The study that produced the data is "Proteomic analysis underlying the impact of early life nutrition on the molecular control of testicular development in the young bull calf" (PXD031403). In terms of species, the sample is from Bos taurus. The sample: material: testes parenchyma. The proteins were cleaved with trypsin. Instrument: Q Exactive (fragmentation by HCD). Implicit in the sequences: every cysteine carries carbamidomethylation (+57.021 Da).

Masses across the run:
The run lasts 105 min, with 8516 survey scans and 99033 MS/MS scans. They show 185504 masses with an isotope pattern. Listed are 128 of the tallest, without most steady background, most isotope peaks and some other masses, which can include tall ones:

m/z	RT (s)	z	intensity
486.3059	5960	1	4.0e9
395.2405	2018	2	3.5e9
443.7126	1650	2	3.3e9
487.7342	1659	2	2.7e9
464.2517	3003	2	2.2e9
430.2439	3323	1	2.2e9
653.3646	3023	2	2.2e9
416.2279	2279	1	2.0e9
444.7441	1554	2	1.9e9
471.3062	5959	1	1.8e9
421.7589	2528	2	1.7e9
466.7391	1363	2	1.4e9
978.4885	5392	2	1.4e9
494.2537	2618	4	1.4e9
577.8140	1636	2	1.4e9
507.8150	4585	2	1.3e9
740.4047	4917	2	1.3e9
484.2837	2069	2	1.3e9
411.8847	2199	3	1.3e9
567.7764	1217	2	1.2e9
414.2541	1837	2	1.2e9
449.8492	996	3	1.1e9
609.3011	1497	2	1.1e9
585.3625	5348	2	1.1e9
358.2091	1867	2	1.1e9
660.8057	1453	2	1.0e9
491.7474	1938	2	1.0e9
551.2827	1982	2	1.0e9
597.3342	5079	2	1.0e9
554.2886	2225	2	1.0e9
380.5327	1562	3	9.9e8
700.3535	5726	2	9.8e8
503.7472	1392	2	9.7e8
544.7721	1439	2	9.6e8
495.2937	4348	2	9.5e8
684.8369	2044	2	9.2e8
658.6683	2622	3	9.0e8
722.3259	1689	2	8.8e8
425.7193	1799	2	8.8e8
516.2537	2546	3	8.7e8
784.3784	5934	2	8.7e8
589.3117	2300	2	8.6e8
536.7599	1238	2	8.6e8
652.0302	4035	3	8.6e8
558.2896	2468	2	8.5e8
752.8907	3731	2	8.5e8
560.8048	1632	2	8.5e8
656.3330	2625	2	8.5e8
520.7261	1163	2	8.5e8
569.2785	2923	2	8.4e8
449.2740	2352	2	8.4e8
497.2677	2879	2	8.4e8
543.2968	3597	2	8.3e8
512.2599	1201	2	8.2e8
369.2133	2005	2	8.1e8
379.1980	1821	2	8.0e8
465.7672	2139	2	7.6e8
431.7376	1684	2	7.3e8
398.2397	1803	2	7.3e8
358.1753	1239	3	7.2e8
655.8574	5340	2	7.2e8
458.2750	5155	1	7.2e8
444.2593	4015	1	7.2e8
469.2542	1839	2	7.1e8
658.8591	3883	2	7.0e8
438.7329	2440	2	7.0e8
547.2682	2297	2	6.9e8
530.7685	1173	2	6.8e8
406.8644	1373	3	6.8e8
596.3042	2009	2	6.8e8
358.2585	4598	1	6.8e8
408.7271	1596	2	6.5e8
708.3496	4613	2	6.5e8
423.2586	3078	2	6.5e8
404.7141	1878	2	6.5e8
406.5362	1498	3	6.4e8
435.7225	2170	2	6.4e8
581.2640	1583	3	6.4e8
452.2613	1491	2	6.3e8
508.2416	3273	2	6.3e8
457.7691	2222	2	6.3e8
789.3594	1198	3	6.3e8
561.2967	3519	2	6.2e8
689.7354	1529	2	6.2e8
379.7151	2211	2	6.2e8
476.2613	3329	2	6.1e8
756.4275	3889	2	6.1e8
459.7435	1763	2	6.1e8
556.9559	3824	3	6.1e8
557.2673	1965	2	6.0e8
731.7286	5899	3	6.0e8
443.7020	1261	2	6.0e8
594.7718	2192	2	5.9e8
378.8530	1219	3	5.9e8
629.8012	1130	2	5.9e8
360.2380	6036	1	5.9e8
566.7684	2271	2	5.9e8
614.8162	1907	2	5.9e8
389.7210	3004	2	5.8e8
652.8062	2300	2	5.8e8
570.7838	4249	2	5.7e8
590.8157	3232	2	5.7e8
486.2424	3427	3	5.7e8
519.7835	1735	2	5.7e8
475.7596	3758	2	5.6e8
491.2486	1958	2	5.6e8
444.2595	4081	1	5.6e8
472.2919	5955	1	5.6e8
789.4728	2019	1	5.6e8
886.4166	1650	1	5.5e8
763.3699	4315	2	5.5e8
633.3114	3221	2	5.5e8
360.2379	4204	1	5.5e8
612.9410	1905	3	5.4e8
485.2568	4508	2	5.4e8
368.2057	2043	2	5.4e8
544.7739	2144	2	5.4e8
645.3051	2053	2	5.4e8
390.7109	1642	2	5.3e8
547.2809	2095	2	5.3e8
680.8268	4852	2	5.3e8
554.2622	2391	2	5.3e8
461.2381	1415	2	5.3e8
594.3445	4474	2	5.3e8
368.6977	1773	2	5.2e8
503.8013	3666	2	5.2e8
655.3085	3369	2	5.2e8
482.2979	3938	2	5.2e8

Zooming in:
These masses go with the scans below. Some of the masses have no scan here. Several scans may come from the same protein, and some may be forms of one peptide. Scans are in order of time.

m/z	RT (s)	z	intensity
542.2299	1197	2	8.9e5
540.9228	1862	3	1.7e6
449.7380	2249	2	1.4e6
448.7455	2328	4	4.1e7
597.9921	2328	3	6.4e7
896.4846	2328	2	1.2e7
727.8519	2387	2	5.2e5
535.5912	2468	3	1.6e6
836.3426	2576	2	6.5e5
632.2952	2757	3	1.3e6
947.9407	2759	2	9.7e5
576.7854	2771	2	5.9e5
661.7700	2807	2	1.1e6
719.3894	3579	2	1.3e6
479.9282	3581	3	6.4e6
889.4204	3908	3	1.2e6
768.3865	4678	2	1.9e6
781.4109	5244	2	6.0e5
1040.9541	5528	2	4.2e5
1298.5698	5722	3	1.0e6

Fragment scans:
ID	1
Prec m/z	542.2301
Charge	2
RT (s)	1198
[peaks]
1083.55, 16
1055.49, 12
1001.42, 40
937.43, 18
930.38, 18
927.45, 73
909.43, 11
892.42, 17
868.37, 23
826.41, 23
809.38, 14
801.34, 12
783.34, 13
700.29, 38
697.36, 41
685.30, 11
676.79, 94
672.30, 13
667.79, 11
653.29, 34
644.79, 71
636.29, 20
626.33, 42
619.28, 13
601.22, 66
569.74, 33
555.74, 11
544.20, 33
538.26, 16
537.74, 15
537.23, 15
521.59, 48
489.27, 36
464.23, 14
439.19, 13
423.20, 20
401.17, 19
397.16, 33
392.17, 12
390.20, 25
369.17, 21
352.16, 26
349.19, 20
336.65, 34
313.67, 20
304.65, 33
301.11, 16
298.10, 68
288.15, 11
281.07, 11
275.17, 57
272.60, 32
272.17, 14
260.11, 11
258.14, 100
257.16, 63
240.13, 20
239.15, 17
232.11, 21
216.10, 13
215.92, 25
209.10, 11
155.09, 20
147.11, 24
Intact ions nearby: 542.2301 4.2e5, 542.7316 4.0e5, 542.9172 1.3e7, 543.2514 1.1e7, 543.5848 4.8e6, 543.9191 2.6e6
Identified fragments: b2 = 216.10, y6 = 868.37
Best match: SQECFQER (0.60); another sequence or form (0.40)
Protein: Disintegrin and metalloproteinase domain-containing protein 17 (ADAM17, A0AAA9SM15), if the peptide is right

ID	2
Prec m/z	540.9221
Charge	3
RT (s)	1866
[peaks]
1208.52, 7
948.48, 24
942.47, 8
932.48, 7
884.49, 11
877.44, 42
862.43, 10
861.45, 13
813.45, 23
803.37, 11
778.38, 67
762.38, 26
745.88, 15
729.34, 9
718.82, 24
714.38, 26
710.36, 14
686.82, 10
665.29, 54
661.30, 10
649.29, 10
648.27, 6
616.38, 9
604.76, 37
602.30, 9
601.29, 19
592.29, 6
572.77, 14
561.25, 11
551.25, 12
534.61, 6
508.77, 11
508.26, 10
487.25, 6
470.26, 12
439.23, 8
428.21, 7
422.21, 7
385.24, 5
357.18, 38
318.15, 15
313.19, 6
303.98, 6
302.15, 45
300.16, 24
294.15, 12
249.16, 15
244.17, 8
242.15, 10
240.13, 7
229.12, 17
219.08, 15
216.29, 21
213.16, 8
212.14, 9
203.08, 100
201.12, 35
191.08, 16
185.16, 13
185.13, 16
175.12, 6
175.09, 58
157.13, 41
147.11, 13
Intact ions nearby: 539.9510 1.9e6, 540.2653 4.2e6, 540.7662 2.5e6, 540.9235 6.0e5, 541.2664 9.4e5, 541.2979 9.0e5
Identified fragments: y1 = 147.11, a2 = 157.13, b2 = 185.13, y2 = 244.17, b3 = 300.16, y10^2 = 561.25, y11-CH4SO^2 = 572.77, y11^2 = 604.76, y12^2 = 661.30, y13-CH4SO^2 = 686.82, y13^2 = 718.82, y11 = 1208.52
Best match: ALDISGSDDEM(+15.99)ARPK (0.90)
Protein: Acylamino-acid-releasing enzyme (APEH, P80227)
Probable co-eluting peptide: MAVLNEQM(+15.99)K (2+, m/z 540.26): b2 = 203.08, y2 = 294.15, b3 = 302.15, y3 = 422.21, y4 = 551.25, y5 = 665.29, y6 = 778.38, y7 = 877.44, y8 = 948.48

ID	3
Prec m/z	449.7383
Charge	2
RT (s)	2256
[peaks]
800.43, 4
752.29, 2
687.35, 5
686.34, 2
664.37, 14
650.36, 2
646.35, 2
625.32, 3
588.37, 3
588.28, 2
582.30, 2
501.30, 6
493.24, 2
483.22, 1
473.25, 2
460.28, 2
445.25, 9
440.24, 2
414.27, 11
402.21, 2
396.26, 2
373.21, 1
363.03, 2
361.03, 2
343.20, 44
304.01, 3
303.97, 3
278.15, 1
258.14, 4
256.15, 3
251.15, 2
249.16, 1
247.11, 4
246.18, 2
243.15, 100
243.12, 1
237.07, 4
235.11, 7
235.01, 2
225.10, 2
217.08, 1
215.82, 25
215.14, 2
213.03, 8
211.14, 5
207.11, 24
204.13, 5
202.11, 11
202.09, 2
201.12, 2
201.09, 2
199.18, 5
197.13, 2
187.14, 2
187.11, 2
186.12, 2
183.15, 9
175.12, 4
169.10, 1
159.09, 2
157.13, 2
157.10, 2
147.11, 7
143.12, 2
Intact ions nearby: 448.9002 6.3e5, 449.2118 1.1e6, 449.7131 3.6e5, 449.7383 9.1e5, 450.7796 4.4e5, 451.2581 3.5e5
Identified fragments: y1 = 147.11, y2-H2O = 186.12, y2-NH3 = 187.11, y2 = 204.13, a2 = 207.11, b2 = 235.11, y4-H2O = 396.26, y4 = 414.27, y5 = 501.30, y6-H2O = 646.35, y6 = 664.37
Best match: AYYSPIGK (0.99)
Protein: Disintegrin and metalloproteinase domain-containing protein 17 (ADAM17, A0AAA9SM15)

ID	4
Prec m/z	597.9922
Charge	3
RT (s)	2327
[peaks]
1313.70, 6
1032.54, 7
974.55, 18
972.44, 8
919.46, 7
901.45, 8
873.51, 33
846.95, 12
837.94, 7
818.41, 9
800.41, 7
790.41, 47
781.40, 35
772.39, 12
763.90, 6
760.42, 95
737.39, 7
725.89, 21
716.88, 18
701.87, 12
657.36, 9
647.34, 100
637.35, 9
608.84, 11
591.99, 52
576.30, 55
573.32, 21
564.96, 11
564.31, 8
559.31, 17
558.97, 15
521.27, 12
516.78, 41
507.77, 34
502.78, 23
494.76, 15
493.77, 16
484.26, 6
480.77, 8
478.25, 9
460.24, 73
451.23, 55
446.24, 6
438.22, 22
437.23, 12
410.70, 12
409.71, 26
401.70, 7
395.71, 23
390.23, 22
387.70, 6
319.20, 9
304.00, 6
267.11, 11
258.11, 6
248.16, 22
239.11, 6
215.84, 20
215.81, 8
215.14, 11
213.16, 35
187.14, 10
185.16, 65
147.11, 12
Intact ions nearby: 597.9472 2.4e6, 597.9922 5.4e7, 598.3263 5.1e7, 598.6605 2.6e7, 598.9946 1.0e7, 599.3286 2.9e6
Identified fragments: y1 = 147.11, a2 = 185.16, int TL-CO = 187.14, b2 = 213.16, int TL = 215.14, int HT = 239.11, y2 = 248.16, int AGE = 258.11, int EH = 267.11, y3 = 319.20, y4 = 390.23, b7^2 = 409.71, b8-H2O^2 = 451.23, b8^2 = 460.24, y14^3 = 484.26, b9-H2O^2 = 507.77, b9^2 = 516.78, b10-H2O^2 = 564.31, b10^2 = 573.32, y6 = 576.30, precursor-H2O^3 = 591.99, b11^2 = 608.84, b12^2 = 637.35, y7 = 647.34, y13^2 = 657.36, b13^2 = 701.87, y14-H2O^2 = 716.88, y14^2 = 725.89, b14^2 = 737.39, y8 = 760.42, b15-H2O^2 = 763.90, y15-H2O^2 = 781.40, y15^2 = 790.41, b7-H2O = 800.41, b7 = 818.41, y16-H2O^2 = 837.94, y16^2 = 846.95, y9 = 873.51, b8-H2O = 901.45, b8 = 919.46, y10 = 974.55, b9 = 1032.54, y13 = 1313.70
Best match: VLEHTTHTLLAGEAATK (0.99)
Protein: N(4)-(Beta-N-acetylglucosaminyl)-L-asparaginase (AGA, F1MGY9)

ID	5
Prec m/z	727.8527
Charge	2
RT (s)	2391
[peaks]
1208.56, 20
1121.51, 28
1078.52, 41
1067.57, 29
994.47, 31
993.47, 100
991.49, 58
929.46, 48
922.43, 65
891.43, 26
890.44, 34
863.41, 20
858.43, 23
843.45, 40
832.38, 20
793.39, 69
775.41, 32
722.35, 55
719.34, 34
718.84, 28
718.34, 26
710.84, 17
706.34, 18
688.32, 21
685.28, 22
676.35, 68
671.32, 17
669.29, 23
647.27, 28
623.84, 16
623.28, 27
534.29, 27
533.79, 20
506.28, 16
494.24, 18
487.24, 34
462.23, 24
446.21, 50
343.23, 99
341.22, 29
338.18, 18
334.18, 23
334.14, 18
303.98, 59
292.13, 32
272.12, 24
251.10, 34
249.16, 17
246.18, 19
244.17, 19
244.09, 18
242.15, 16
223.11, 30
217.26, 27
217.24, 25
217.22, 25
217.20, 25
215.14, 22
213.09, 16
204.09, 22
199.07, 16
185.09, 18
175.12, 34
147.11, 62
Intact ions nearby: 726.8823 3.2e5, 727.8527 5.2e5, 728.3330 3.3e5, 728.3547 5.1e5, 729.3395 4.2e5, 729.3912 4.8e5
Identified fragments: y1 = 175.12, int AEA = 272.12, b3 = 334.18, b4 = 462.23, y4 = 494.24, y5 = 623.28, y12^2 = 671.32, precursor-H2O^2 = 718.84, precursor-NH3^2 = 719.34, y6 = 722.35, y7 = 793.39, y8-CH4SO = 858.43, y8 = 922.43, y9-CH4SO = 929.46, y9 = 993.47, y10 = 1121.51
Best match: LGYQAEAVETM(+15.99)AR (0.99)
Protein: Neurotrophin receptor associated death domain (NRADD, A0AAF6DLW8)

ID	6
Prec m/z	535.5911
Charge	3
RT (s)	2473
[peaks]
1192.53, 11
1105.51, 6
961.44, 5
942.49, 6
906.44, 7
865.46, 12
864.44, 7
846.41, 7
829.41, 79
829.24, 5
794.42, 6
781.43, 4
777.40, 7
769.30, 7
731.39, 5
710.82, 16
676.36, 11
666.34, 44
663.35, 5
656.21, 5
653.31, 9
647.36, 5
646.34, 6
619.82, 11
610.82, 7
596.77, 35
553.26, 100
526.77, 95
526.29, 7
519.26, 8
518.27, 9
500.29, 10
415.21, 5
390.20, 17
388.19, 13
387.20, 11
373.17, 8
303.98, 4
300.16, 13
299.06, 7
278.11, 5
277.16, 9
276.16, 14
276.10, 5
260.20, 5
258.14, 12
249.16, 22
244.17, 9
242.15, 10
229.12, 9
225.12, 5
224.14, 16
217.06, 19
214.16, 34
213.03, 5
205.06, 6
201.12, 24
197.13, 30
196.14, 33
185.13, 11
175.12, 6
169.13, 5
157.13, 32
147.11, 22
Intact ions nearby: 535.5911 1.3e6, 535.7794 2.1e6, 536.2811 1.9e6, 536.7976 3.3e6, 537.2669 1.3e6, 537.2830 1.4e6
Against scan 2, this peptide measures about 15.99 Da lighter. The peaks in common include scan 2's b2, b3, y1 and y2. Shifted by that mass, divided by the ion's charge: scan 2's y11 to 1192.53, y11^2 to 596.77, y12^2 to 653.31, y13^2 to 710.82.
Identified fragments: y1 = 147.11, a2 = 157.13, b2 = 185.13, y2 = 244.17, int ISG = 258.14, b3 = 300.16, y11^2 = 596.77, y12^2 = 653.31, y13^2 = 710.82, y6 = 731.39, y7 = 846.41, y8 = 961.44, y10 = 1105.51, y11 = 1192.53
Best match: ALDISGSDDEMARPK (0.99)
Protein: Acylamino-acid-releasing enzyme (APEH, P80227)

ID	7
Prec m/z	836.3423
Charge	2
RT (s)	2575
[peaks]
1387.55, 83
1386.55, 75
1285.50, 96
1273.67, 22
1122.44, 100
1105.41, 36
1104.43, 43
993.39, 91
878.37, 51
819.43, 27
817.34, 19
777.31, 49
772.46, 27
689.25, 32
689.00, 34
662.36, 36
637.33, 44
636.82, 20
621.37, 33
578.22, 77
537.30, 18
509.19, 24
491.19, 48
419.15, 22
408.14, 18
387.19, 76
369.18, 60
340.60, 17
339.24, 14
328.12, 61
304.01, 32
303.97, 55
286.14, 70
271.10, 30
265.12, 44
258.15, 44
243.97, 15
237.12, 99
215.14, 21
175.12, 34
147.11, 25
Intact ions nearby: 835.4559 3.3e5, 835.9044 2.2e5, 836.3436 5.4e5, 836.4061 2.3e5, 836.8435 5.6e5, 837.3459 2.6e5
Identified fragments: int IT = 215.14, int TY-CO = 237.12, a3 = 258.15, int TY = 265.12, y2 = 271.10, b3 = 286.14, y3 = 328.12, b4-H2O = 369.18, b4 = 387.19, int YED = 408.14, y4 = 491.19, int TYED = 509.19, y5 = 578.22, y6-NH3 = 689.25, y7 = 777.31, y8 = 878.37, y9 = 993.39, y10-H2O = 1104.43, y10-NH3 = 1105.41, y10 = 1122.44, y11 = 1285.50, y12 = 1386.55, y12 isotope = 1387.55
Best match: DGITYEDTAQSYGHD (0.99)
Protein: N(4)-(Beta-N-acetylglucosaminyl)-L-asparaginase (AGA, F1MGY9)

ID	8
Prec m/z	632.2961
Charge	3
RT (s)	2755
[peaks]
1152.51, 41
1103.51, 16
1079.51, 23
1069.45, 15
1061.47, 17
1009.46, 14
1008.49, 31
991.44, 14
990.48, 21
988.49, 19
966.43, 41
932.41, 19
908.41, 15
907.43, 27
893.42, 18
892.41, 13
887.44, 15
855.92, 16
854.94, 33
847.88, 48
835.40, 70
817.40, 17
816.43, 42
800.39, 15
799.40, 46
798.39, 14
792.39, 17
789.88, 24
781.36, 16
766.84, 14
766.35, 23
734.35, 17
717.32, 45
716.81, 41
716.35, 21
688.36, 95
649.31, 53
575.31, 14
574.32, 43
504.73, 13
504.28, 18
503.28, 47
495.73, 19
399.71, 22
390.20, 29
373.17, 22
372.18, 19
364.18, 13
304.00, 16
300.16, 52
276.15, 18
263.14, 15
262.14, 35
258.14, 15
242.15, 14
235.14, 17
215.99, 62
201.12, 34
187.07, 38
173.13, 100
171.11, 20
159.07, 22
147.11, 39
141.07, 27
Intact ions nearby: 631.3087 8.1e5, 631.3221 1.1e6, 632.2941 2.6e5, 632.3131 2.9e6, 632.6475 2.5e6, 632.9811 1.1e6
Identified fragments: y1 = 147.11, a2 = 173.13, b2 = 201.12, y2-H2O = 258.14, y2 = 276.15, b3 = 364.18, y3-H2O = 373.17, y6 = 716.35, y12^2 = 716.81, y12^2 isotope = 717.32, y13^2 = 766.35, y14^2 = 847.88, y8 = 932.41
Best match: SLYVAEYHSEPVEDEK (0.90)
Protein: Probable ATP-dependent RNA helicase DDX6 (DDX6, E1BDM8)
Probable co-eluting peptide: ADLQNHLDTAQNALQDK (3+, m/z 632.31): b2 = 187.07, y2 = 262.14, b3 = 300.16, y3 = 390.20, y4 = 503.28, y5 = 574.32, y6 = 688.36, y7 = 816.43, b8 = 907.43, b10 = 1079.51

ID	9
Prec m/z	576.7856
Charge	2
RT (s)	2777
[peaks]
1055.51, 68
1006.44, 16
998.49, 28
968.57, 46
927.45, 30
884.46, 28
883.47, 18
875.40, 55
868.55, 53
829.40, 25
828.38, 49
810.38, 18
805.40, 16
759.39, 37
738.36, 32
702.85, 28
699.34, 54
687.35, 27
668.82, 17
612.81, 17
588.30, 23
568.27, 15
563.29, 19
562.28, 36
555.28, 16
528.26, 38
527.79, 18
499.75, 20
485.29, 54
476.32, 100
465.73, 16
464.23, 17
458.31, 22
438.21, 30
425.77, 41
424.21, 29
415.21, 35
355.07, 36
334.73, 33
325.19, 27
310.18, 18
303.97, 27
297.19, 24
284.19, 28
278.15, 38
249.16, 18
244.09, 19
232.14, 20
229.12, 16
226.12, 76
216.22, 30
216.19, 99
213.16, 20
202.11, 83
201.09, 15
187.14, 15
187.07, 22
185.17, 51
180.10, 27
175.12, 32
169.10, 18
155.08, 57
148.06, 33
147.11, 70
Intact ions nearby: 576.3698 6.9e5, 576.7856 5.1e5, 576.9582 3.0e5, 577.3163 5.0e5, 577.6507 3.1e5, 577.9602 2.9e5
Identified fragments: y1 = 147.11, b2 = 155.08, b3 = 226.12, y2 = 278.15, a4 = 297.19, b4 = 325.19, y3 = 415.21, b8^2 = 438.21, y7^2 = 464.23, y8^2 = 499.75, y9^2 = 528.26, y4 = 562.28, precursor-NH3^2 = 568.27, y5 = 699.34, b7 = 738.36, y6-H2O = 810.38, y6 = 828.38, b8 = 875.40, y7 = 927.45, y8 = 998.49, y9 = 1055.51
Best match: PGAVEHFHMK (0.99)
Protein: B-cell receptor-associated protein (BCAP31, Q5E9F1)

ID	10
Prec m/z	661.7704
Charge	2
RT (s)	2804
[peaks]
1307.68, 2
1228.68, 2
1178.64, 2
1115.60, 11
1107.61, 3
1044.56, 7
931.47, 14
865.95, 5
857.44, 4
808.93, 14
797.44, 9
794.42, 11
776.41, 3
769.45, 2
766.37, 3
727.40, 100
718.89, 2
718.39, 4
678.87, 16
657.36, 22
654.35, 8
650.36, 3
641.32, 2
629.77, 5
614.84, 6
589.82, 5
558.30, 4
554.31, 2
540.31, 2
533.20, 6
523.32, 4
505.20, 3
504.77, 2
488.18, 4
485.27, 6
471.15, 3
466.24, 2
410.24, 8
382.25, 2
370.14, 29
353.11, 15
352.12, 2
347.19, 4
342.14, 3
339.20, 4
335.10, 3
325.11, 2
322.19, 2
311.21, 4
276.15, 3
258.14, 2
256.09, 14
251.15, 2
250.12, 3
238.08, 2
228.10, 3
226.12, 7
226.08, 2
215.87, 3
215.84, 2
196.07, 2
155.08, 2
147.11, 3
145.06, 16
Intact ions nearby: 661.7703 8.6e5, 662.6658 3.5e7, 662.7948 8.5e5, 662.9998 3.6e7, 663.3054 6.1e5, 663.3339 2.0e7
Identified fragments: y2 = 322.19, b6-H2O^2 = 370.14, precursor-CH4SO^2 = 629.77, y6 = 766.37
Best match: (+42.01)-M(+15.99)DDHSLDEFR (0.60); another sequence or form (0.40)
Protein: F-box/WD repeat-containing protein 8 (FBXW8, E1BGE6), if the peptide is right

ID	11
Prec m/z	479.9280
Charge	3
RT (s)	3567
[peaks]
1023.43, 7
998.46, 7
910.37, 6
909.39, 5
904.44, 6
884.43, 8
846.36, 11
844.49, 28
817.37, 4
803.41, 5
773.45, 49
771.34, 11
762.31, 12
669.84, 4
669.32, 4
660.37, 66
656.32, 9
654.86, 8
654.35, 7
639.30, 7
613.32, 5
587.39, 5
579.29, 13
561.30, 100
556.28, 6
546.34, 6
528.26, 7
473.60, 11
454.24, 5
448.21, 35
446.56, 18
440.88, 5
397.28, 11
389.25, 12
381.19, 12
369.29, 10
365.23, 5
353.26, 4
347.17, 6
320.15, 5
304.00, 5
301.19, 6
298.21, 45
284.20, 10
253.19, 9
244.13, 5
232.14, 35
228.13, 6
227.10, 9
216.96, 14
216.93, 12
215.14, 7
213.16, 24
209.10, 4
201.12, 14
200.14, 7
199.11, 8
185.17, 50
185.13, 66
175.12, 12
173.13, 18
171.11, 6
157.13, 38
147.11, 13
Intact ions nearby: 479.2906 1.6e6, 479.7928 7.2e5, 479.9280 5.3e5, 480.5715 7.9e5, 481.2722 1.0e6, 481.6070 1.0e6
Identified fragments: y1 = 175.12, a2 = 185.17, b2 = 213.16, b3 = 284.20, y3 = 389.25, y11^2 = 613.32, b8-H2O = 803.41, y8 = 904.44
Best match: VLAHIGDDDITIR (0.90)
Protein: Disintegrin and metalloproteinase domain-containing protein 17 (ADAM17, A0AAA9SM15)
Probable co-eluting peptide: IALVITDGR (2+, m/z 479.29): b2 = 185.13, y2 = 232.14, b3 = 298.21, y3 = 347.17, b4 = 397.28, y4 = 448.21, y5 = 561.30, y6 = 660.37, y7 = 773.45, y8 = 844.49

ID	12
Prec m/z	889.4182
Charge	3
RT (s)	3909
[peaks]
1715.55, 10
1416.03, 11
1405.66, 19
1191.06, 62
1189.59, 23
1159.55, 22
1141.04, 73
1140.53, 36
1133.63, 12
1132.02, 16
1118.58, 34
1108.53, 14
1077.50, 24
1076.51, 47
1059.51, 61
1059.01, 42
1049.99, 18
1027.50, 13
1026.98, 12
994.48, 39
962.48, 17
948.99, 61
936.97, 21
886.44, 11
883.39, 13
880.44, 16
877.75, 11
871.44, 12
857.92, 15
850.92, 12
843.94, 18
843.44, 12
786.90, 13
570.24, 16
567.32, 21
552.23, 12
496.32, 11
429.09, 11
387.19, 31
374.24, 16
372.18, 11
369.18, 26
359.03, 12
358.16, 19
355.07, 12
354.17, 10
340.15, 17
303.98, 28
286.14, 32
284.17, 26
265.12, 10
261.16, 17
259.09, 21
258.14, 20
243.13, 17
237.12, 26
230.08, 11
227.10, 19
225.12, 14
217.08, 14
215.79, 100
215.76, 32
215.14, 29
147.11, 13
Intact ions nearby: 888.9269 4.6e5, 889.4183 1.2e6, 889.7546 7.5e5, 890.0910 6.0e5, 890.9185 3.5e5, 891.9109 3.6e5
Identified fragments: y1 = 147.11, a3 = 258.14, y2 = 284.17, b3 = 286.14, b4-H2O = 369.18, b4 = 387.19, y14^2 = 786.90, y15^2 = 850.92, y16^2 = 886.44, y17^2 = 936.97, y18-CH4SO^2 = 962.48, y18^2 = 994.48, y19-H2O^2 = 1049.99, y19^2 = 1059.01, y19^2 isotope = 1059.51, y20-CH4SO^2 = 1108.53, y20-NH3^2 = 1132.02, y20^2 = 1140.53, y20^2 isotope = 1141.04, y21^2 = 1191.06
Best match: DGITYEDTAQSYGHDTIGM(+15.99)VVIHK (0.90)
Protein: N(4)-(Beta-N-acetylglucosaminyl)-L-asparaginase (AGA, F1MGY9)

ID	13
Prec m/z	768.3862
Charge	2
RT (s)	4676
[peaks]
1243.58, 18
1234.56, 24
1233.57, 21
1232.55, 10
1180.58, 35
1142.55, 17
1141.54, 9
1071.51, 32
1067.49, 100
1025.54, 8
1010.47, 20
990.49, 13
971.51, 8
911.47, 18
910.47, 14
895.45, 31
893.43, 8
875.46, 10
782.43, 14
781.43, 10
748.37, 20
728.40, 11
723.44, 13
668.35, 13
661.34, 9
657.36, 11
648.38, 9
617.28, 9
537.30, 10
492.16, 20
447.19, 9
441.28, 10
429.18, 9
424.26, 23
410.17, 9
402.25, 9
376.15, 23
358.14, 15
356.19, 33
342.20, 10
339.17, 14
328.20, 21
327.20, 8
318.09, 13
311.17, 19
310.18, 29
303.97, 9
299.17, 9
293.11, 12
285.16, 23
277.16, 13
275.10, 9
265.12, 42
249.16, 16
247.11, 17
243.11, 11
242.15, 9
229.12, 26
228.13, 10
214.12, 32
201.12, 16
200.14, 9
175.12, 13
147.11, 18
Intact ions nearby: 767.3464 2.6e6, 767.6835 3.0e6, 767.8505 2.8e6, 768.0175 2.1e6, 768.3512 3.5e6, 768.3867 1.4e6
Identified fragments: y1 = 175.12, int ALG = 242.15, int GNA = 243.11, b3 = 285.16, int NAL = 299.17, int VNL = 327.20, a4 = 328.20, b4-NH3 = 339.17, b4 = 356.19, y3 = 402.25, y5 = 661.34, y6 = 748.37, y7 = 895.45, y8 = 1010.47, y9 = 1067.49, y10 = 1180.58
Best match: LGNALGDFSCVNLR (0.99)
Protein: F-box/WD repeat-containing protein 8 (FBXW8, E1BGE6)
Probable co-eluting peptide: EYTACELMNIYK (2+, m/z 767.85): y1 = 147.11, b2 = 293.11, y2 = 310.18, y4 = 537.30, y5 = 668.35, y6 = 781.43, y7 = 910.47, y9 = 1141.54

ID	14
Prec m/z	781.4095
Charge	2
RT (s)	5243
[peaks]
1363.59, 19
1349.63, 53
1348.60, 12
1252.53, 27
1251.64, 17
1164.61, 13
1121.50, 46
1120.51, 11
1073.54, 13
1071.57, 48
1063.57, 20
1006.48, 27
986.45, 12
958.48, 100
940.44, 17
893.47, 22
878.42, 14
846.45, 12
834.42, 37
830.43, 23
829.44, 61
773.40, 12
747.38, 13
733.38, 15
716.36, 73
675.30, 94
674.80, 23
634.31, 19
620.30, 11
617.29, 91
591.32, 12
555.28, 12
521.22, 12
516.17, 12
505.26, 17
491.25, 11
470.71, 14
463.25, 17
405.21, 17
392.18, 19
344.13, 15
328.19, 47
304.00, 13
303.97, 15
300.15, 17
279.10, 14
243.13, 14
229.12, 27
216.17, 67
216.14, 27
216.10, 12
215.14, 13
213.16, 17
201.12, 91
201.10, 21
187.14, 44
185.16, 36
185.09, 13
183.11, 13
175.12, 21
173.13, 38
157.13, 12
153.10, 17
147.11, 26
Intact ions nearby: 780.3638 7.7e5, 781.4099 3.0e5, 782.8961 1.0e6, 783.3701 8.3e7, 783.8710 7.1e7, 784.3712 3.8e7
Identified fragments: y1 = 175.12, a2 = 185.16, b2 = 213.16, b3 = 328.19, int DYL = 392.18, y3 = 405.21, b4 = 491.25, y5 = 617.29, y6 = 716.36, b6 = 733.38, y7 = 829.44, b7 = 846.45, y8 = 958.48, y9 = 1071.57
Best match: LVDYLEIVPDTER (0.99)
Protein: F-box/WD repeat-containing protein 8 (FBXW8, E1BGE6)

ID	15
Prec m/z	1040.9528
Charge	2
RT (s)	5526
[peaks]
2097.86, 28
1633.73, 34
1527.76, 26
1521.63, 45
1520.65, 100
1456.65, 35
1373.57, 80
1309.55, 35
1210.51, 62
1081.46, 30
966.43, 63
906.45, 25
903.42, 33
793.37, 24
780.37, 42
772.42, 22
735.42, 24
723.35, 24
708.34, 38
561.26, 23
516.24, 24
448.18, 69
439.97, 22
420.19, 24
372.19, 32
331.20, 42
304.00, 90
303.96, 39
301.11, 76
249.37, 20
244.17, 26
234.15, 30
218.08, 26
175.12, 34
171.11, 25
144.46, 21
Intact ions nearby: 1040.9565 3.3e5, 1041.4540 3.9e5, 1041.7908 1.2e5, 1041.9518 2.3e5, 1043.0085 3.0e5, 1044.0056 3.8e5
Identified fragments: y2 = 234.15, b3 = 301.11, a4 = 420.19, b4 = 448.18, b5 = 561.26, b6 = 708.34, y7 = 780.37, y8 = 966.43, y9 = 1081.46, y10 = 1210.51, y11 = 1373.57, y12-CH4SO = 1456.65, y12 = 1520.65, y13 = 1633.73
Best match: GDQFLFYEDWGENM(+15.99)VSK (0.99)
Protein: Acylamino-acid-releasing enzyme (APEH, P80227)

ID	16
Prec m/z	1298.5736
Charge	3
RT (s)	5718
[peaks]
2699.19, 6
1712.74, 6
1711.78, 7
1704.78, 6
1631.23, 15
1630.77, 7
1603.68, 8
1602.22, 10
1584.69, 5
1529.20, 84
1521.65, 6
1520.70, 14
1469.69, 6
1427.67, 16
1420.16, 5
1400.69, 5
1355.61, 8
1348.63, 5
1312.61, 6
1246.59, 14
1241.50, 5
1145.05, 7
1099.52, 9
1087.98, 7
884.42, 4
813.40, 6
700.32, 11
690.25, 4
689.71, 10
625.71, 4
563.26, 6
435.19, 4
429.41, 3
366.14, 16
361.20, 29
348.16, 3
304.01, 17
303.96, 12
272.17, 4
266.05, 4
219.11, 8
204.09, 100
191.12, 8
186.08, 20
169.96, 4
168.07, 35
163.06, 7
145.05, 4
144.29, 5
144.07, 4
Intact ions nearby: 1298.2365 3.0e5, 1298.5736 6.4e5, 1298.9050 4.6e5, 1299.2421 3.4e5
Identified fragments: oxonium HexNAc fragment = 144.07, oxonium HexNAc-2H2O = 168.07, oxonium HexNAc-H2O = 186.08, a2 = 191.12, oxonium HexNAc = 204.09, b2 = 219.11, b3 = 348.16, y2 = 361.20, oxonium HexHexNAc = 366.14, b4 = 435.19, y4 = 563.26, y5 = 700.32, y6 = 813.40, y7 = 884.42, y9 = 1099.52, y20^2 = 1145.05, b11 = 1241.50, Y0^2 = 1427.67, Y1^2 = 1529.20, Y1+Fuc^2 = 1602.22, y15-NH3 = 1711.78
Best match: FAESMGFINEDLSTN(+1038.38)VSQALHSDWR as its M+1 isotope (0.90)
Protein: N(4)-(Beta-N-acetylglucosaminyl)-L-asparaginase (AGA, F1MGY9)

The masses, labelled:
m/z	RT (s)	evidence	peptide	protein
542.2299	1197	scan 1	SQECFQER (uncertain)	ADAM17, if the peptide is right
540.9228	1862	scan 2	ALDISGSDDEM(+15.99)ARPK	APEH
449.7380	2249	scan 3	AYYSPIGK	ADAM17
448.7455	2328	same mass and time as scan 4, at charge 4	VLEHTTHTLLAGEAATK	AGA
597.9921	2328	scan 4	VLEHTTHTLLAGEAATK	AGA
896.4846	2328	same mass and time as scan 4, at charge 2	VLEHTTHTLLAGEAATK	AGA
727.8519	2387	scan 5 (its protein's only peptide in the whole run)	LGYQAEAVETM(+15.99)AR	NRADD (rests on one peptide)
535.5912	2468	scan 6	ALDISGSDDEMARPK	APEH
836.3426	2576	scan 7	DGITYEDTAQSYGHD	AGA
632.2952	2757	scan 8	SLYVAEYHSEPVEDEK	DDX6
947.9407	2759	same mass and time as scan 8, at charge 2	SLYVAEYHSEPVEDEK	DDX6
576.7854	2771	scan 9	PGAVEHFHMK	BCAP31
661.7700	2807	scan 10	(+42.01)-M(+15.99)DDHSLDEFR (uncertain)	FBXW8, if the peptide is right
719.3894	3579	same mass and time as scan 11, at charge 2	VLAHIGDDDITIR	ADAM17
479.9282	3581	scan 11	VLAHIGDDDITIR	ADAM17
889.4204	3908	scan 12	DGITYEDTAQSYGHDTIGM(+15.99)VVIHK	AGA
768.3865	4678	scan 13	LGNALGDFSCVNLR	FBXW8
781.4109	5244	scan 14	LVDYLEIVPDTER	FBXW8
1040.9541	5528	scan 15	GDQFLFYEDWGENM(+15.99)VSK	APEH
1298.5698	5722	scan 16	FAESMGFINEDLSTN(+1038.38)VSQALHSDWR as its M+1 isotope	AGA

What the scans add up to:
- Scans 2, 6 and 15: 2 peptides of Acylamino-acid-releasing enzyme (APEH, P80227). These scans cover residues 179-193 and 201-217 of its 730 residues.
- Scans 3 and 11: 2 peptides of Disintegrin and metalloproteinase domain-containing protein 17 (ADAM17, A0AAA9SM15). These scans cover residues 125-137 and 366-373 of its 825 residues. Scan 1 may belong here too.
- Scans 4, 7, 12 and 16: 4 peptides of N(4)-(Beta-N-acetylglucosaminyl)-L-asparaginase (AGA, F1MGY9). These scans cover residues 118-159 and 191-214 of its 346 residues.
- Scans 13 and 14: 2 peptides of F-box/WD repeat-containing protein 8 (FBXW8, E1BGE6). These scans cover residues 345-357 and 429-442 of its 599 residues. Scan 10 may belong here too.